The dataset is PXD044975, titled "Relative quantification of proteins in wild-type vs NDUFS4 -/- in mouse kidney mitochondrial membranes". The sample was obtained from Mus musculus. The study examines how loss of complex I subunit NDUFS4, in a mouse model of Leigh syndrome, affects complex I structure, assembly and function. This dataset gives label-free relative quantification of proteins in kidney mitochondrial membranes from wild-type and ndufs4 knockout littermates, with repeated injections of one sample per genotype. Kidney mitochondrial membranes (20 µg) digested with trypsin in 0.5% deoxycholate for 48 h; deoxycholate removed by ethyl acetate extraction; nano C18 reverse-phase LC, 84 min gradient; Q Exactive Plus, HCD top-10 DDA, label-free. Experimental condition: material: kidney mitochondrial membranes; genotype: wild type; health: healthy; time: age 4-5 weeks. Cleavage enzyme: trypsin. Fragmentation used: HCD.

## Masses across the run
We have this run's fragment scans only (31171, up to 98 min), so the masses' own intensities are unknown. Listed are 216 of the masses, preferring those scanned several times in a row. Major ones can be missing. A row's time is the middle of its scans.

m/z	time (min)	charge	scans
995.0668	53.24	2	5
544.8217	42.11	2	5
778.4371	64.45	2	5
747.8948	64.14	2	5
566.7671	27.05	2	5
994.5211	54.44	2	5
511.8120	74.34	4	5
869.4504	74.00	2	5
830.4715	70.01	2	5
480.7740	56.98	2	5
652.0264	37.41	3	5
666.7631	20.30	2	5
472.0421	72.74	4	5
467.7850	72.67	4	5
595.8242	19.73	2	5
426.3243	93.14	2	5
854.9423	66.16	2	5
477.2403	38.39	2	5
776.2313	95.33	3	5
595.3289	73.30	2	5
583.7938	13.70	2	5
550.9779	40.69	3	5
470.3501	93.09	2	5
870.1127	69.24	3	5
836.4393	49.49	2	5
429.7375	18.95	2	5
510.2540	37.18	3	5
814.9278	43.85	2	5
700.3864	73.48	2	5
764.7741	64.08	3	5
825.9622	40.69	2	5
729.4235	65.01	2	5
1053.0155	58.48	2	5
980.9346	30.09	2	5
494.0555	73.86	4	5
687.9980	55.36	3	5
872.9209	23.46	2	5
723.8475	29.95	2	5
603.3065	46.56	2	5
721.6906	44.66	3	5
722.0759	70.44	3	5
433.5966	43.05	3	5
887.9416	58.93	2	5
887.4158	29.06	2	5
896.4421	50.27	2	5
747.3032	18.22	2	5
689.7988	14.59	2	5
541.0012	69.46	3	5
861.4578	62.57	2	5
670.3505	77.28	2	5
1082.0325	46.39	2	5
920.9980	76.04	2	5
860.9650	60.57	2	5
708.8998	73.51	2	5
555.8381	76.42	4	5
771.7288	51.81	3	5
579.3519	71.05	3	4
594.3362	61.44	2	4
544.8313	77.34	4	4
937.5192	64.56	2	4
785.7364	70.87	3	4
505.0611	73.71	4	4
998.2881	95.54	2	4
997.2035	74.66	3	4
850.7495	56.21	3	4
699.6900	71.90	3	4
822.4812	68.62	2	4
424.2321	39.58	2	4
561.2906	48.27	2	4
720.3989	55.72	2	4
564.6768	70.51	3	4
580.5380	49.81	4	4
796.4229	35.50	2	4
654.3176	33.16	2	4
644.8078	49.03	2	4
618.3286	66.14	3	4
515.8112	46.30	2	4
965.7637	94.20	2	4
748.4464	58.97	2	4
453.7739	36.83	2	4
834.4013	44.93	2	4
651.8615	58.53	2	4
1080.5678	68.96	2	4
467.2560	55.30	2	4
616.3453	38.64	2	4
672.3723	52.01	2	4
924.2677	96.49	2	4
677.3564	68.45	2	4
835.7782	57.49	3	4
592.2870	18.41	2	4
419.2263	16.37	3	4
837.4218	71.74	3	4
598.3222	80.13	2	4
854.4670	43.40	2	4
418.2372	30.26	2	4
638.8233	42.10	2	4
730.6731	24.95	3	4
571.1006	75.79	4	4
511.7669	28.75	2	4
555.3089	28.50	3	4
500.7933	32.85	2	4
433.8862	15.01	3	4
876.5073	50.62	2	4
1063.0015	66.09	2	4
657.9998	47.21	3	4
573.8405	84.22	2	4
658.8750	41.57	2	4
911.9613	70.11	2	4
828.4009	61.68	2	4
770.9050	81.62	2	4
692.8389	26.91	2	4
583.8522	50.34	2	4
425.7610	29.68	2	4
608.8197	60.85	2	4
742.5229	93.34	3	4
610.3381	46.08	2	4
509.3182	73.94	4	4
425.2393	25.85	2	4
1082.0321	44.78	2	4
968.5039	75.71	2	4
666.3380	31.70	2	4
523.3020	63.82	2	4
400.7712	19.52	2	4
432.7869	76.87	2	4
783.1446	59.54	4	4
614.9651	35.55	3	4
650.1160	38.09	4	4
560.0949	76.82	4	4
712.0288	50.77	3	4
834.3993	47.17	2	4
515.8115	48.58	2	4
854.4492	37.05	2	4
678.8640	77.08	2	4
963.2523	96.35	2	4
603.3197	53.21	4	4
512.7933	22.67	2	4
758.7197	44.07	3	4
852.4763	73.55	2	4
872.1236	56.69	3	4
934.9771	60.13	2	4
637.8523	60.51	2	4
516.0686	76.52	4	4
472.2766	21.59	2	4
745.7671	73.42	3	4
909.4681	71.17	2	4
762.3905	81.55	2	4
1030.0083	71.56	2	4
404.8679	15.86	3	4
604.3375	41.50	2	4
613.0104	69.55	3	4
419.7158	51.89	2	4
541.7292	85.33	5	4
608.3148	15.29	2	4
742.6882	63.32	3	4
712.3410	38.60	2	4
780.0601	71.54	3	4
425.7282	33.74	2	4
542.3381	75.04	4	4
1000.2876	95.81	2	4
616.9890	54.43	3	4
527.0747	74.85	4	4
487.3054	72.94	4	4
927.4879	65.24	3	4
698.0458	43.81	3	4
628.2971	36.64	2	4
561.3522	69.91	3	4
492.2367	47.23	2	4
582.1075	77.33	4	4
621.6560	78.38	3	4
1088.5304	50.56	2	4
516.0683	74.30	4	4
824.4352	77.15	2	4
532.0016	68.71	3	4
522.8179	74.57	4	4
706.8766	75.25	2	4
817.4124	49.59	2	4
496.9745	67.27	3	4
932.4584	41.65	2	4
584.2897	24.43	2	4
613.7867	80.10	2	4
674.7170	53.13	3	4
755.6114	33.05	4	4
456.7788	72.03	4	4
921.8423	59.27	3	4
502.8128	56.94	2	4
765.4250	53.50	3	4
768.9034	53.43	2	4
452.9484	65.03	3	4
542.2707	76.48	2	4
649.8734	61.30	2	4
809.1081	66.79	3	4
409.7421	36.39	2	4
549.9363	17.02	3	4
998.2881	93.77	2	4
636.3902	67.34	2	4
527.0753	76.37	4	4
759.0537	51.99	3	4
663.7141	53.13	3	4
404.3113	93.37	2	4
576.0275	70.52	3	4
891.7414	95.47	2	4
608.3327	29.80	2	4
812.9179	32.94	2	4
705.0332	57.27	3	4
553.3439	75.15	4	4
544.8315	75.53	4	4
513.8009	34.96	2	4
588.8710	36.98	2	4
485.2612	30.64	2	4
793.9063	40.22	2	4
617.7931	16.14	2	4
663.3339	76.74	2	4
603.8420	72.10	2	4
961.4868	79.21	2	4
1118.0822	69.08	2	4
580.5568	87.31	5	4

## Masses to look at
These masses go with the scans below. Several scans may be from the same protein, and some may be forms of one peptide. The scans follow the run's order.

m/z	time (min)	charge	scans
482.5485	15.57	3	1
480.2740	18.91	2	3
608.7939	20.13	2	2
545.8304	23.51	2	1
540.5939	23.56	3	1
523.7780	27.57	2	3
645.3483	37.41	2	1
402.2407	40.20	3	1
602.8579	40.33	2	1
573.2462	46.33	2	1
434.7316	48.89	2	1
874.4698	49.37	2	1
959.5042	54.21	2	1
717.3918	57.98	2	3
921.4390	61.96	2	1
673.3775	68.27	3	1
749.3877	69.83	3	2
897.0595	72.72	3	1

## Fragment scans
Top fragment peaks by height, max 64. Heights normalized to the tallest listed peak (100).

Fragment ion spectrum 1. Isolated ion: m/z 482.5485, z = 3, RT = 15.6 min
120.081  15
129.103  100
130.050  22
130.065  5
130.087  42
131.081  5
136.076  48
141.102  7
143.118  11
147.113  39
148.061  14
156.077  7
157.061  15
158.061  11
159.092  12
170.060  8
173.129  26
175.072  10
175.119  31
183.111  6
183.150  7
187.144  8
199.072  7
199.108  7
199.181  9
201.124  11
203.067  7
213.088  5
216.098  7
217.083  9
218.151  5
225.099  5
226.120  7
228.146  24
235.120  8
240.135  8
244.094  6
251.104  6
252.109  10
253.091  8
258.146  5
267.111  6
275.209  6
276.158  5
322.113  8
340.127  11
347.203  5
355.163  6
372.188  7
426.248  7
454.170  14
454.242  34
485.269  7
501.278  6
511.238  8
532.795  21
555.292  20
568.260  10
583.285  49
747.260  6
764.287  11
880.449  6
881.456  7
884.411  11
Assigned peaks:
130.050	y1-H2O+
136.076	immonium Y
148.061	y1+
228.146	b2+
322.113	internal SDH-H2O
340.127	internal SDH
426.248	a4+
454.170	internal SDHN
454.242	b4+
511.238	b9++
555.292	a5+
568.260	b10++
583.285	b5+
747.260	y6-NH3+
764.287	y6+
884.411	b8+
Top hit: RAPEEVSDHNYE - 99%
Protein: Delta(3,5)-Delta(2,4)-dienoyl-CoA isomerase, mitochondrial (Ech1, O35459)

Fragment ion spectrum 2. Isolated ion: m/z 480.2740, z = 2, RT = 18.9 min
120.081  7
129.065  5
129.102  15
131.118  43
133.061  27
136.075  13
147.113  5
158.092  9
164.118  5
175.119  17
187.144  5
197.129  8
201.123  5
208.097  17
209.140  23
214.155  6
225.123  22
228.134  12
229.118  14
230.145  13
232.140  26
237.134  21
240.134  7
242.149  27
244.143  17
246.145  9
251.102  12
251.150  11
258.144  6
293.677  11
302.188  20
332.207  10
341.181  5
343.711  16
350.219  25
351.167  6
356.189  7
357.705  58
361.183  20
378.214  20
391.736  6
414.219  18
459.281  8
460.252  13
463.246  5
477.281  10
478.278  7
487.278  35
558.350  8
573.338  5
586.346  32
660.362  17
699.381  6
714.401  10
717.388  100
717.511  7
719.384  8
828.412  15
Assigned peaks:
133.061	y1+
209.140	a2+
228.134	y2-H2O+
229.118	y2-NH3+
237.134	b2+
244.143	b4++
246.145	y2+
293.677	b5++
332.207	b3-H2O+
350.219	b3+
357.705	b6++
459.281	a4+
478.278	internal LHVQ
487.278	b4+
558.350	a5+
586.346	b5+
714.401	b6+
Top hit: HVLHVQLN - 99%
Protein: Delta(3,5)-Delta(2,4)-dienoyl-CoA isomerase, mitochondrial (Ech1, O35459)

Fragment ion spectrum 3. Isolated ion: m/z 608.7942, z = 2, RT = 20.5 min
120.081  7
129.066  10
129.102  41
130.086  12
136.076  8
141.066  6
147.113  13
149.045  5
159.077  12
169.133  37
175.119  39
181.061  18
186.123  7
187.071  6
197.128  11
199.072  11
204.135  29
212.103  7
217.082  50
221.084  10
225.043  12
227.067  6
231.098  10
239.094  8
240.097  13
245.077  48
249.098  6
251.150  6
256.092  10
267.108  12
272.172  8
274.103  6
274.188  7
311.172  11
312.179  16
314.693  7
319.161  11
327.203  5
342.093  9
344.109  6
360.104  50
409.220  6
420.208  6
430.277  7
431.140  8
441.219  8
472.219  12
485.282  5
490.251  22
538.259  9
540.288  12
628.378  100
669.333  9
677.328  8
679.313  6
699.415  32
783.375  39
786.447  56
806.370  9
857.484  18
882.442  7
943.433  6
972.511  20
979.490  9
Assigned peaks:
141.066	internal AS-H2O
159.077	internal AS
175.119	y1+
187.071	internal DA
217.082	a2+
227.067	b2-H2O+
245.077	b2+
256.092	internal DAS-H2O
274.103	internal DAS
274.188	y2+
314.693	y6++
342.093	b3-H2O+
360.104	b3+
430.277	y4+
431.140	b4+
628.378	y6+
699.415	y7+
786.447	y8+
857.484	y9+
972.511	y10+
Top hit: DEDASAPTGVVR - 99%
Protein: Immunity-related GTPase family M protein 1 (Irgm1, Q60766)

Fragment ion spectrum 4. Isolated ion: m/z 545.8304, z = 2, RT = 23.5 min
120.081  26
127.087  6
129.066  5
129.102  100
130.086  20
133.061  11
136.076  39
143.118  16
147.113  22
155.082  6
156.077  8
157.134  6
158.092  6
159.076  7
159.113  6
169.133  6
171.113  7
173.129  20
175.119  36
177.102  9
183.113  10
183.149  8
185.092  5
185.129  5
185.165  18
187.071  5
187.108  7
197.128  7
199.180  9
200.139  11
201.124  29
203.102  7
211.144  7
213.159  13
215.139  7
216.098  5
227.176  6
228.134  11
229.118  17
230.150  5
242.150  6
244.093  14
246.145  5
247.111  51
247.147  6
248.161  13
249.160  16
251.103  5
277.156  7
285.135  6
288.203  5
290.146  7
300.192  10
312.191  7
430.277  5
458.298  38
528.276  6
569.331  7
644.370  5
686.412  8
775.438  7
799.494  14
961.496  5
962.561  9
Assigned peaks:
129.102	y1-H2O+
130.086	y1-NH3+
136.076	immonium Y
147.113	y1+
230.150	y2-H2O+
248.161	y2+
312.191	internal PLT
458.298	y4+
569.331	y5-H2O+
686.412	y6+
799.494	y7+
962.561	y8+
Top hit: KYIVEPLTK - 99%
Protein: Beta-1,3-galactosyl-O-glycosyl-glycoprotein beta-1,6-N-acetylglucosaminyltransferase (Gcnt1, Q09324)

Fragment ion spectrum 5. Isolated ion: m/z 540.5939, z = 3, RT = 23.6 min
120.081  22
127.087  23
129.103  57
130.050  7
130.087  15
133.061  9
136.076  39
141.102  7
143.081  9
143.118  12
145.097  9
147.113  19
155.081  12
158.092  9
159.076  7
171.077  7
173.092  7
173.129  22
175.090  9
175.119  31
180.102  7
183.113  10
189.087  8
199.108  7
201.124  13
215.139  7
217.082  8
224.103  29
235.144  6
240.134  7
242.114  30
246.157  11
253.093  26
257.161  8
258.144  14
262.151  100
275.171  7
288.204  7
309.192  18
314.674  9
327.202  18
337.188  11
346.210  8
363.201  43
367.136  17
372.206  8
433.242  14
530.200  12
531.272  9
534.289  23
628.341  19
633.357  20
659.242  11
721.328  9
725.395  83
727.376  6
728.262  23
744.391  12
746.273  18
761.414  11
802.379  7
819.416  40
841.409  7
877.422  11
Assigned peaks:
129.103	y1-H2O+
130.087	y1-NH3+
136.076	immonium Y
147.113	y1+
253.093	b2+
257.161	y2-H2O+
258.144	y2-NH3+
275.171	y2+
346.210	y3+
367.136	b3+
372.206	y7-H2O++
433.242	y4+
530.200	b4+
534.289	y5+
633.357	y6+
659.242	b5+
728.262	b6-H2O+
744.391	y7-NH3+
746.273	b6+
761.414	y7+
Top hit: DHNYESIQVTSAQK - 99%
Protein: Delta(3,5)-Delta(2,4)-dienoyl-CoA isomerase, mitochondrial (Ech1, O35459)

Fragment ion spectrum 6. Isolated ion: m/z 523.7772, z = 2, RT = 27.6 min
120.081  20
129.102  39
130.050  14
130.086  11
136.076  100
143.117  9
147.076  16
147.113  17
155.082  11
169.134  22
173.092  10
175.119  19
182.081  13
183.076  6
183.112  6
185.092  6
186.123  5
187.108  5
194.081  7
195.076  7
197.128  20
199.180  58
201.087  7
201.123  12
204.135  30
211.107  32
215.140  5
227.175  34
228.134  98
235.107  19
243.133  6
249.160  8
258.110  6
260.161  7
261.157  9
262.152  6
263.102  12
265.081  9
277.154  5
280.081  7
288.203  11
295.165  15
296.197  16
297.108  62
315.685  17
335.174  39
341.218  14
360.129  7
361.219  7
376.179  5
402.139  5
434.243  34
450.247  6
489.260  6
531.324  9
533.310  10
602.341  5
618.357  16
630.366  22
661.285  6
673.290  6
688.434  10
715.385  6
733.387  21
Assigned peaks:
173.092	a2+
175.119	y1+
183.076	b2-H2O+
201.087	b2+
262.152	y2+
361.219	y3+
450.247	y9-H2O++
531.324	y5+
618.357	y6+
733.387	y7+
Top hit: EALDSGLVSR - 90%
Protein: Delta(3,5)-Delta(2,4)-dienoyl-CoA isomerase, mitochondrial (Ech1, O35459)

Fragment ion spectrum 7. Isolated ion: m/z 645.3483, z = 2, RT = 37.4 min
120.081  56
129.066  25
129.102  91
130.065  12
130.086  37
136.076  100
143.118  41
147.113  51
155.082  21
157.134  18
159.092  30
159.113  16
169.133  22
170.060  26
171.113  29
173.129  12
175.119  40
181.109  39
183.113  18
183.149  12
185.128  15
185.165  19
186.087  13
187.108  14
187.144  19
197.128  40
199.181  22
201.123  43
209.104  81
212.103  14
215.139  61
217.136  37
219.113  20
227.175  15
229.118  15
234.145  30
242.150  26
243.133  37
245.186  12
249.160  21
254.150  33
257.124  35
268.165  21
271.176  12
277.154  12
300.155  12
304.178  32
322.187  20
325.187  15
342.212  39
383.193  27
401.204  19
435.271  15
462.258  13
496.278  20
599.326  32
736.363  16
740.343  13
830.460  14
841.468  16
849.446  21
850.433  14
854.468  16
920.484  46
Assigned peaks:
120.081	immonium F
129.066	b2+
129.102	y1-H2O+
130.086	y1-NH3+
147.113	y1+
257.124	b4+
736.363	y6+
849.446	y7+
920.484	y8+
Top hit: AGAGIALNDNFVK - 99%
Protein: Glyceraldehyde-3-phosphate dehydrogenase (Gapdh, P16858)

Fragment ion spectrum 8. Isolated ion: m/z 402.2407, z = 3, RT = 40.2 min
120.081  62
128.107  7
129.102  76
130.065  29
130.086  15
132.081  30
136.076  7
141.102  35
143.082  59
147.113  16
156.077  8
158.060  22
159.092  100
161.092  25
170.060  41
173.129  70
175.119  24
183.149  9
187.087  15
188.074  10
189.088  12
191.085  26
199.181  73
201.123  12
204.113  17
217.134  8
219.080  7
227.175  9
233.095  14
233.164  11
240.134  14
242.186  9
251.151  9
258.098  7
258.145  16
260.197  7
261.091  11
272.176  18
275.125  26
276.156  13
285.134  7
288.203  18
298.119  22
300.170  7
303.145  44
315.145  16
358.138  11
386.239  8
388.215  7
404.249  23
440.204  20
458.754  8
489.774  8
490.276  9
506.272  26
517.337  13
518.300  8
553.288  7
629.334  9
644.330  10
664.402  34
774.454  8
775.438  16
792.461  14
Assigned peaks:
120.081	immonium F
129.102	y1-H2O+
130.086	y1-NH3+
147.113	y1+
159.092	immonium W
199.181	a2+
227.175	b2+
258.145	y2-H2O+
276.156	y2+
386.239	y3-H2O+
404.249	y3+
489.774	y7++
490.276	y7++ iso1
517.337	y4+
518.300	internal FIKE
664.402	y5+
774.454	y6-H2O+
775.438	y6-NH3+
792.461	y6+
Top hit: IIWQFIKEK - 99%
Protein: Isocitrate dehydrogenase [NADP], mitochondrial (Idh2, P54071)

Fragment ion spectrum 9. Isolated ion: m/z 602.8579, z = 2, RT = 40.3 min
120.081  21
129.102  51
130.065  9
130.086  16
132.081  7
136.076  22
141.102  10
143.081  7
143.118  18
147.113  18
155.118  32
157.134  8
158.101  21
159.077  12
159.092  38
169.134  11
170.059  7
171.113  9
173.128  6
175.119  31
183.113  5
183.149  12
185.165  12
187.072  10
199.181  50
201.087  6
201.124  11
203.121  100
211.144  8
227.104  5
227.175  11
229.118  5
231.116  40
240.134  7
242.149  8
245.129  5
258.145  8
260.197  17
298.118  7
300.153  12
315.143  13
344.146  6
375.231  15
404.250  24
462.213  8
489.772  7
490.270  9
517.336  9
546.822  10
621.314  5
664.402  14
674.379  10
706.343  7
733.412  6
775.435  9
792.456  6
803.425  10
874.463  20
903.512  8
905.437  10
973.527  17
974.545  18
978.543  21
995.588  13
The same neutral mass as scan 8, in a different charge state and at about the same time. Recurring here: scan 8's b2+, y1+, y3+, y4+, y5+, y6+ and y7++.
Assigned peaks:
120.081	immonium F
129.102	y1-H2O+
130.086	y1-NH3+
147.113	y1+
159.092	immonium W
199.181	a2+
227.175	b2+
258.145	y2-H2O+
404.250	y3+
462.213	internal WQF
489.772	y7++
517.336	y4+
664.402	y5+
775.435	y6-NH3+
792.456	y6+
978.543	y7+
Top hit: IIWQFIKEK - 99%
Protein: Isocitrate dehydrogenase [NADP], mitochondrial (Idh2, P54071)
Another precursor seems to contribute: VMVAEALDISR, 2+, precursor 602.32. Ions: y1+ 175.119, b2+ 231.116, y6+ 674.379, y7+ 803.425, y8+ 874.463, y9+ 973.527

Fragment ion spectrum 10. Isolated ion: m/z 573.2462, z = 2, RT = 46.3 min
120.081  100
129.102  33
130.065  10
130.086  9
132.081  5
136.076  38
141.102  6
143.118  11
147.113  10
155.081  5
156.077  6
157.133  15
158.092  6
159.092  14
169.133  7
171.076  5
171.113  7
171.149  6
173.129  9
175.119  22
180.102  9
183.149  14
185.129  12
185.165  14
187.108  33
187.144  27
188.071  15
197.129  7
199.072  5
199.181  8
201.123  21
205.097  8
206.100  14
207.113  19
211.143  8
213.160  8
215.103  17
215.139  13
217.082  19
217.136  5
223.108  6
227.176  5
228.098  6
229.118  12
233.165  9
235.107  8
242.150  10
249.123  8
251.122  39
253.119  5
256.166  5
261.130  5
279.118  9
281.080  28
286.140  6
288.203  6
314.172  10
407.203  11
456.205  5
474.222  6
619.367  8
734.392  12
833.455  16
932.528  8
Assigned peaks: no ion series assigned
Top hit: unidentified

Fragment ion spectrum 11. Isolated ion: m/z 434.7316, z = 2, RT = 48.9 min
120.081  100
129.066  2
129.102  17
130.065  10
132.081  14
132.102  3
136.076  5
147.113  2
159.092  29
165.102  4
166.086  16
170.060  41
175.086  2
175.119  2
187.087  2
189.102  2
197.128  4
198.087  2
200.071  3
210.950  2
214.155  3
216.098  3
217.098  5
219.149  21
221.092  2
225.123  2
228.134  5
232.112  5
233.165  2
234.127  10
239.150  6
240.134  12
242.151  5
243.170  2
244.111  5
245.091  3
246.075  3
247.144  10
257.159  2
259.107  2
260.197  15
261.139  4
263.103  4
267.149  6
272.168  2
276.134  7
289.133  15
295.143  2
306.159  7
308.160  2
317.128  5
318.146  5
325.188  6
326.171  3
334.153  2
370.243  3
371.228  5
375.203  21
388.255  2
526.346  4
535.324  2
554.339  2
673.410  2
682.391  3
Assigned peaks:
120.081	immonium F
129.102	y1-H2O+
147.113	y1+
243.170	y2-NH3+
260.197	y2+
370.243	y3-H2O+
371.228	y3-NH3+
388.255	y3+
535.324	y4+
682.391	y5+
Top hit: DAFFQIK - 85% or other - 15%
Protein: Delta(3,5)-Delta(2,4)-dienoyl-CoA isomerase, mitochondrial (Ech1, O35459)

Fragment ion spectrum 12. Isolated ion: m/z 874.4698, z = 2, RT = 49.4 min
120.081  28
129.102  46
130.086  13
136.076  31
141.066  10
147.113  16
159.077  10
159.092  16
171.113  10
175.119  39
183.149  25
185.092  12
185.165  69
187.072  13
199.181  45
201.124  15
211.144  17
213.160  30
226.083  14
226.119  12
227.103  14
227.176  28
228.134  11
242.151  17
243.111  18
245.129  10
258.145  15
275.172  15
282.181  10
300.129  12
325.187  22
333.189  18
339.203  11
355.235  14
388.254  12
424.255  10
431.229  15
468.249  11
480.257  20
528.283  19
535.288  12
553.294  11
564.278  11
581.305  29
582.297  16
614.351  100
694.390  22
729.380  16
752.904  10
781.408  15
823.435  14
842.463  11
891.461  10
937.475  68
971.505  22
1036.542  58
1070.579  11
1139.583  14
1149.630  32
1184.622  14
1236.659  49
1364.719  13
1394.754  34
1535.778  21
Assigned peaks:
120.081	immonium F
175.119	y1+
185.165	a2+
213.160	b2+
300.129	internal GNQ
333.189	y3+
480.257	y4+
564.278	y5-NH3+
581.305	y5+
694.390	y6+
823.435	y7+
937.475	y8+
1036.542	y9+
1149.630	y10+
1236.659	y11+
1364.719	y12+
1535.778	y14+
Top hit: VIGNQSLVNELTFSAR - 99%
Protein: Delta(3,5)-Delta(2,4)-dienoyl-CoA isomerase, mitochondrial (Ech1, O35459)

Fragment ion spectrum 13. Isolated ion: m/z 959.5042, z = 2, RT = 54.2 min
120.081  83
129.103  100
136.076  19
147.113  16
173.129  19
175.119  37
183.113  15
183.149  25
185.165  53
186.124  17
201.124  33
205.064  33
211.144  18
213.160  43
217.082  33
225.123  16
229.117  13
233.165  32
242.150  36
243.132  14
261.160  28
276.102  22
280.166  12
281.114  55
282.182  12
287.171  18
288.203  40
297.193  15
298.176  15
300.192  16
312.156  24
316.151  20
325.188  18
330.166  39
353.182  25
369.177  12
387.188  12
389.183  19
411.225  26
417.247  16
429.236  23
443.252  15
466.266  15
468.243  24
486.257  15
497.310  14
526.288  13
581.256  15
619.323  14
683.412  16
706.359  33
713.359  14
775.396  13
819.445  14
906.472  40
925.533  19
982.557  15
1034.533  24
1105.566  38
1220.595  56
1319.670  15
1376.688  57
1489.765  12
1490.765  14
Assigned peaks:
175.119	y1+
185.165	a2+
213.160	b2+
282.182	b3-H2O+
288.203	y2+
300.192	b3+
312.156	internal LSE-H2O
330.166	internal LSE
387.188	internal SELG
411.225	b4-H2O+
417.247	y3+
429.236	b4+
443.252	internal LSEL
619.323	y5+
706.359	y6+
819.445	y7+
906.472	y8+
1034.533	y9+
1105.566	y10+
1220.595	y11+
1319.670	y12+
1376.688	y13+
1489.765	y14+
1490.765	y14+ iso1
Top hit: VLSELGVDAQSLSAMEIR - 99%
Protein: Isoleucine--tRNA ligase, mitochondrial (Iars2, Q8BIJ6)

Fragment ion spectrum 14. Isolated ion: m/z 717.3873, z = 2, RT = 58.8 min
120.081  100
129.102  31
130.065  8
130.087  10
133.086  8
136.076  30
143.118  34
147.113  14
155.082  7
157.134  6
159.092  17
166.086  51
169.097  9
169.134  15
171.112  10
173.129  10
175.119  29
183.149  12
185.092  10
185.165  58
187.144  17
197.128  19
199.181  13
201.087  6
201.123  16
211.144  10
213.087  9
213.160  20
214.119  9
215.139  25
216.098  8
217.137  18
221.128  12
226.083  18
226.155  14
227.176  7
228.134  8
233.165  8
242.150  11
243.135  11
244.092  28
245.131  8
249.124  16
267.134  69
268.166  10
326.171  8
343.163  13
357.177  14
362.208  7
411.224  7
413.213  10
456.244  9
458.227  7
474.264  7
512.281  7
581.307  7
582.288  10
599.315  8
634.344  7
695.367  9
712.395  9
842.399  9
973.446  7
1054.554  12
Against scan 12, the neutral mass is about 314.16 Da lighter. Shared peaks include that scan's b2+. Moved by the same mass: that scan's y4+ to 166.086 (y1+ here), y5+ to 267.134 (y2+ here).
Assigned peaks:
120.081	immonium F
166.086	y1+
185.165	a2+
213.160	b2+
249.124	y2-H2O+
267.134	y2+
343.163	internal VNE
357.177	internal NEL
362.208	y3-H2O+
413.213	internal IGNQ
456.244	internal LVNE
458.227	internal NELT
512.281	b5+
581.307	b6-H2O+
582.288	b6-NH3+
599.315	b6+
695.367	b7-NH3+
712.395	b7+
1054.554	b10+
Top hit: VIGNQSLVNELTF - 99%
Protein: Delta(3,5)-Delta(2,4)-dienoyl-CoA isomerase, mitochondrial (Ech1, O35459)

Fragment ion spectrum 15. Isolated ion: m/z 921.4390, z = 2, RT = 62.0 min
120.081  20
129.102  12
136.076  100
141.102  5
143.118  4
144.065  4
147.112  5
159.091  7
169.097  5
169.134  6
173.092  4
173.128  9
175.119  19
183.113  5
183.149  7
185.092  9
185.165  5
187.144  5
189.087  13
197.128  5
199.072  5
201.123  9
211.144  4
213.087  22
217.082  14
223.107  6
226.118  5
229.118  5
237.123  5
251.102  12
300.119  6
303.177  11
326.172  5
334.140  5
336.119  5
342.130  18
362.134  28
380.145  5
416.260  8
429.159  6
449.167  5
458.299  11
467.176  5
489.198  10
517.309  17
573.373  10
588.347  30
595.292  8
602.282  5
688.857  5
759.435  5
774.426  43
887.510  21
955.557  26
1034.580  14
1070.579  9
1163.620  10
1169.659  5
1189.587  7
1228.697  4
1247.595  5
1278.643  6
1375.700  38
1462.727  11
Assigned peaks:
120.081	immonium F
136.076	immonium Y
159.091	immonium W
173.092	internal AT
175.119	y1+
185.092	internal SP
189.087	a2+
199.072	b2-H2O+
213.087	internal PD
217.082	b2+
223.107	internal YS-CO
251.102	internal YS
300.119	internal SPD
303.177	y2+
342.130	internal PDE
362.134	b3-H2O+
380.145	b3+
416.260	y3+
429.159	internal SPDE
449.167	b4-H2O+
467.176	b4+
489.198	internal PDEF
517.309	y4+
588.347	y5+
602.282	internal PDEFL
774.426	y6+
887.510	y7+
1034.580	y8+
1163.620	y9+
1278.643	y10+
1375.700	y11+
1462.727	y12+
Top hit: DTYSPDEFLWATIQR - 99%
Protein: Beta-1,3-galactosyl-O-glycosyl-glycoprotein beta-1,6-N-acetylglucosaminyltransferase (Gcnt1, Q09324)

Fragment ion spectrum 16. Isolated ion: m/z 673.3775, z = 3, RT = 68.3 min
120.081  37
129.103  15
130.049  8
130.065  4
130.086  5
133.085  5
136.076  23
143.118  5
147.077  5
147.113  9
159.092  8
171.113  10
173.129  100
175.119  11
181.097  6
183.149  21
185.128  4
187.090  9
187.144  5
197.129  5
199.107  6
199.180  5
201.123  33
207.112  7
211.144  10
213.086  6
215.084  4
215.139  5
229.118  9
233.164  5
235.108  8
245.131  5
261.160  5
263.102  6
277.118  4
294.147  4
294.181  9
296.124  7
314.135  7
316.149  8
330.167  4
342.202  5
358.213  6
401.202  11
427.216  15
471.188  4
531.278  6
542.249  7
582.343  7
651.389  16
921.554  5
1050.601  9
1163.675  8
Assigned peaks:
120.081	immonium F
129.103	y1-H2O+
130.086	y1-NH3+
147.113	y1+
171.113	internal PT-CO
173.129	a2+
181.097	internal PT-H2O
187.144	internal TL-CO
197.129	internal TL-H2O
199.107	internal PT
201.123	b2+
213.086	internal DP
215.139	internal TL
229.118	internal LD
233.164	internal FL-CO
245.131	internal PF
261.160	internal FL
294.181	y2+
296.124	internal DPT-H2O
314.135	internal DPT
316.149	b3+
330.167	internal TLD
342.202	internal LDI
358.213	internal PFL
427.216	internal LDPT
582.343	y10++
651.389	y5+
921.554	y8+
1050.601	y9+
1163.675	y10+
Top hit: SLDPTLDILEAAKPFLFK - 90%
Protein: Uncharacterized aarF domain-containing protein kinase 2 (Adck2, Q6NSR3)

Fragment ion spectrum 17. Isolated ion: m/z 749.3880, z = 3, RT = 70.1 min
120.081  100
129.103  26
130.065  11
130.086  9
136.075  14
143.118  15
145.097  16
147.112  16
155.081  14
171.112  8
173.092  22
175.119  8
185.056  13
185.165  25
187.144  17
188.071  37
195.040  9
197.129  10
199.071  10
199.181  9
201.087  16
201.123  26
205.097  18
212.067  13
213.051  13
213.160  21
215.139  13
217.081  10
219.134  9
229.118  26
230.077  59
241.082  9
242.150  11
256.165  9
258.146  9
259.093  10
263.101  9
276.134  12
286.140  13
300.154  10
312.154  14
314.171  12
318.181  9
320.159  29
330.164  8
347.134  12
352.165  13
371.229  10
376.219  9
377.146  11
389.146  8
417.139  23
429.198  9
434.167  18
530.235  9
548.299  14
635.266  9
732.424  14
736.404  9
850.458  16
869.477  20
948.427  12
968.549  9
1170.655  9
Assigned peaks:
120.081	immonium F
129.103	y1-H2O+
130.086	y1-NH3+
147.112	y1+
212.067	b2-H2O+
213.051	b2-NH3+
230.077	b2+
258.146	y2-NH3+
286.140	internal VEG
300.154	internal EGL
318.181	internal FGI
376.219	y3+
377.146	b3+
417.139	b4-NH3+
434.167	b4+
548.299	y5+
732.424	y7+
736.404	y14++
850.458	y16++
869.477	y8+
968.549	y9+
1170.655	y11+
Top hit: DNFGIVEGLMTTVHAITATQK - 99%
Protein: Glyceraldehyde-3-phosphate dehydrogenase (Gapdh, P16858)

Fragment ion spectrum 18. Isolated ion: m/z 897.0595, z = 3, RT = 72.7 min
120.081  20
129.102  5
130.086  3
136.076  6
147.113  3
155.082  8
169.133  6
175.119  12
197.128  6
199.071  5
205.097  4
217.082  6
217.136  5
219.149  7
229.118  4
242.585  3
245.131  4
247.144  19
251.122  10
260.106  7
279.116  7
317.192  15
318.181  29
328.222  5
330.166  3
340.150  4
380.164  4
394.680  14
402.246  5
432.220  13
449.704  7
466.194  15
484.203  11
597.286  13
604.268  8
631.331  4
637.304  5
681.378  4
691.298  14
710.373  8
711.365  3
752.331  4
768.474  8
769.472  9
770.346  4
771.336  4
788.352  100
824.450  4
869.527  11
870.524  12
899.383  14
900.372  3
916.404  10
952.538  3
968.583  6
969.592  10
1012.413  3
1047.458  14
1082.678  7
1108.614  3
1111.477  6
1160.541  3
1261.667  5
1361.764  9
Assigned peaks:
120.081	immonium F
175.119	y1+
199.071	internal SE-H2O
217.082	internal SE
217.136	internal LM-CO
229.118	internal ID
245.131	internal LM
251.122	a2+
260.106	internal MQ
279.116	b2+
317.192	y3+
330.166	internal SEL
380.164	b3+
394.680	y8++
432.220	y4+
449.704	y9-H2O++
604.268	y6+
637.304	b6+
691.298	y7+
752.331	b7+
770.346	y8-H2O+
771.336	y8-NH3+
788.352	y8+
899.383	y9-NH3+
916.404	y9+
1047.458	y10+
1111.477	b10+
1160.541	y11+
Top hit: MFTSGIDLMDMASELMQPSGDDAAR - 99%
Protein: Delta(3,5)-Delta(2,4)-dienoyl-CoA isomerase, mitochondrial (Ech1, O35459)

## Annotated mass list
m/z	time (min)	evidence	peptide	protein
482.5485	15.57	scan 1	RAPEEVSDHNYE	Ech1
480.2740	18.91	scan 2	HVLHVQLN	Ech1
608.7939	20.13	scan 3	DEDASAPTGVVR	Irgm1
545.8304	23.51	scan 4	KYIVEPLTK	Gcnt1
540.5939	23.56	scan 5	DHNYESIQVTSAQK	Ech1
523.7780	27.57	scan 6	EALDSGLVSR	Ech1
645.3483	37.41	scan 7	AGAGIALNDNFVK	Gapdh
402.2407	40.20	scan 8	IIWQFIKEK	Idh2
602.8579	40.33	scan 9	IIWQFIKEK	Idh2
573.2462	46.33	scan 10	unknown	-
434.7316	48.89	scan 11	DAFFQIK	Ech1
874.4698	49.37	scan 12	VIGNQSLVNELTFSAR	Ech1
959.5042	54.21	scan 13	VLSELGVDAQSLSAMEIR	Iars2
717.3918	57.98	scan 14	VIGNQSLVNELTF	Ech1
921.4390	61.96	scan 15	DTYSPDEFLWATIQR	Gcnt1
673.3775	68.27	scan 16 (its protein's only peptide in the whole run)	SLDPTLDILEAAKPFLFK	Adck2 (rests on one peptide)
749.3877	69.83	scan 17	DNFGIVEGLMTTVHAITATQK	Gapdh
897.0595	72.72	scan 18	MFTSGIDLMDMASELMQPSGDDAAR	Ech1

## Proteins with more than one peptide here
- Scans 1, 2, 5, 6, 11, 12, 14 and 18: 8 peptides of Delta(3,5)-Delta(2,4)-dienoyl-CoA isomerase, mitochondrial (Ech1, O35459). These scans cover residues 44-72, 112-136, 189-195, 214-229 and 235-244 of its 327 residues.
- Scans 4 and 15: 2 peptides of Beta-1,3-galactosyl-O-glycosyl-glycoprotein beta-1,6-N-acetylglucosaminyltransferase (Gcnt1, Q09324). These scans cover residues 108-116 and 314-328 of its 428 residues.
- Scans 7 and 17: 2 peptides of Glyceraldehyde-3-phosphate dehydrogenase (Gapdh, P16858). These scans cover residues 164-184 and 295-307 of its 333 residues.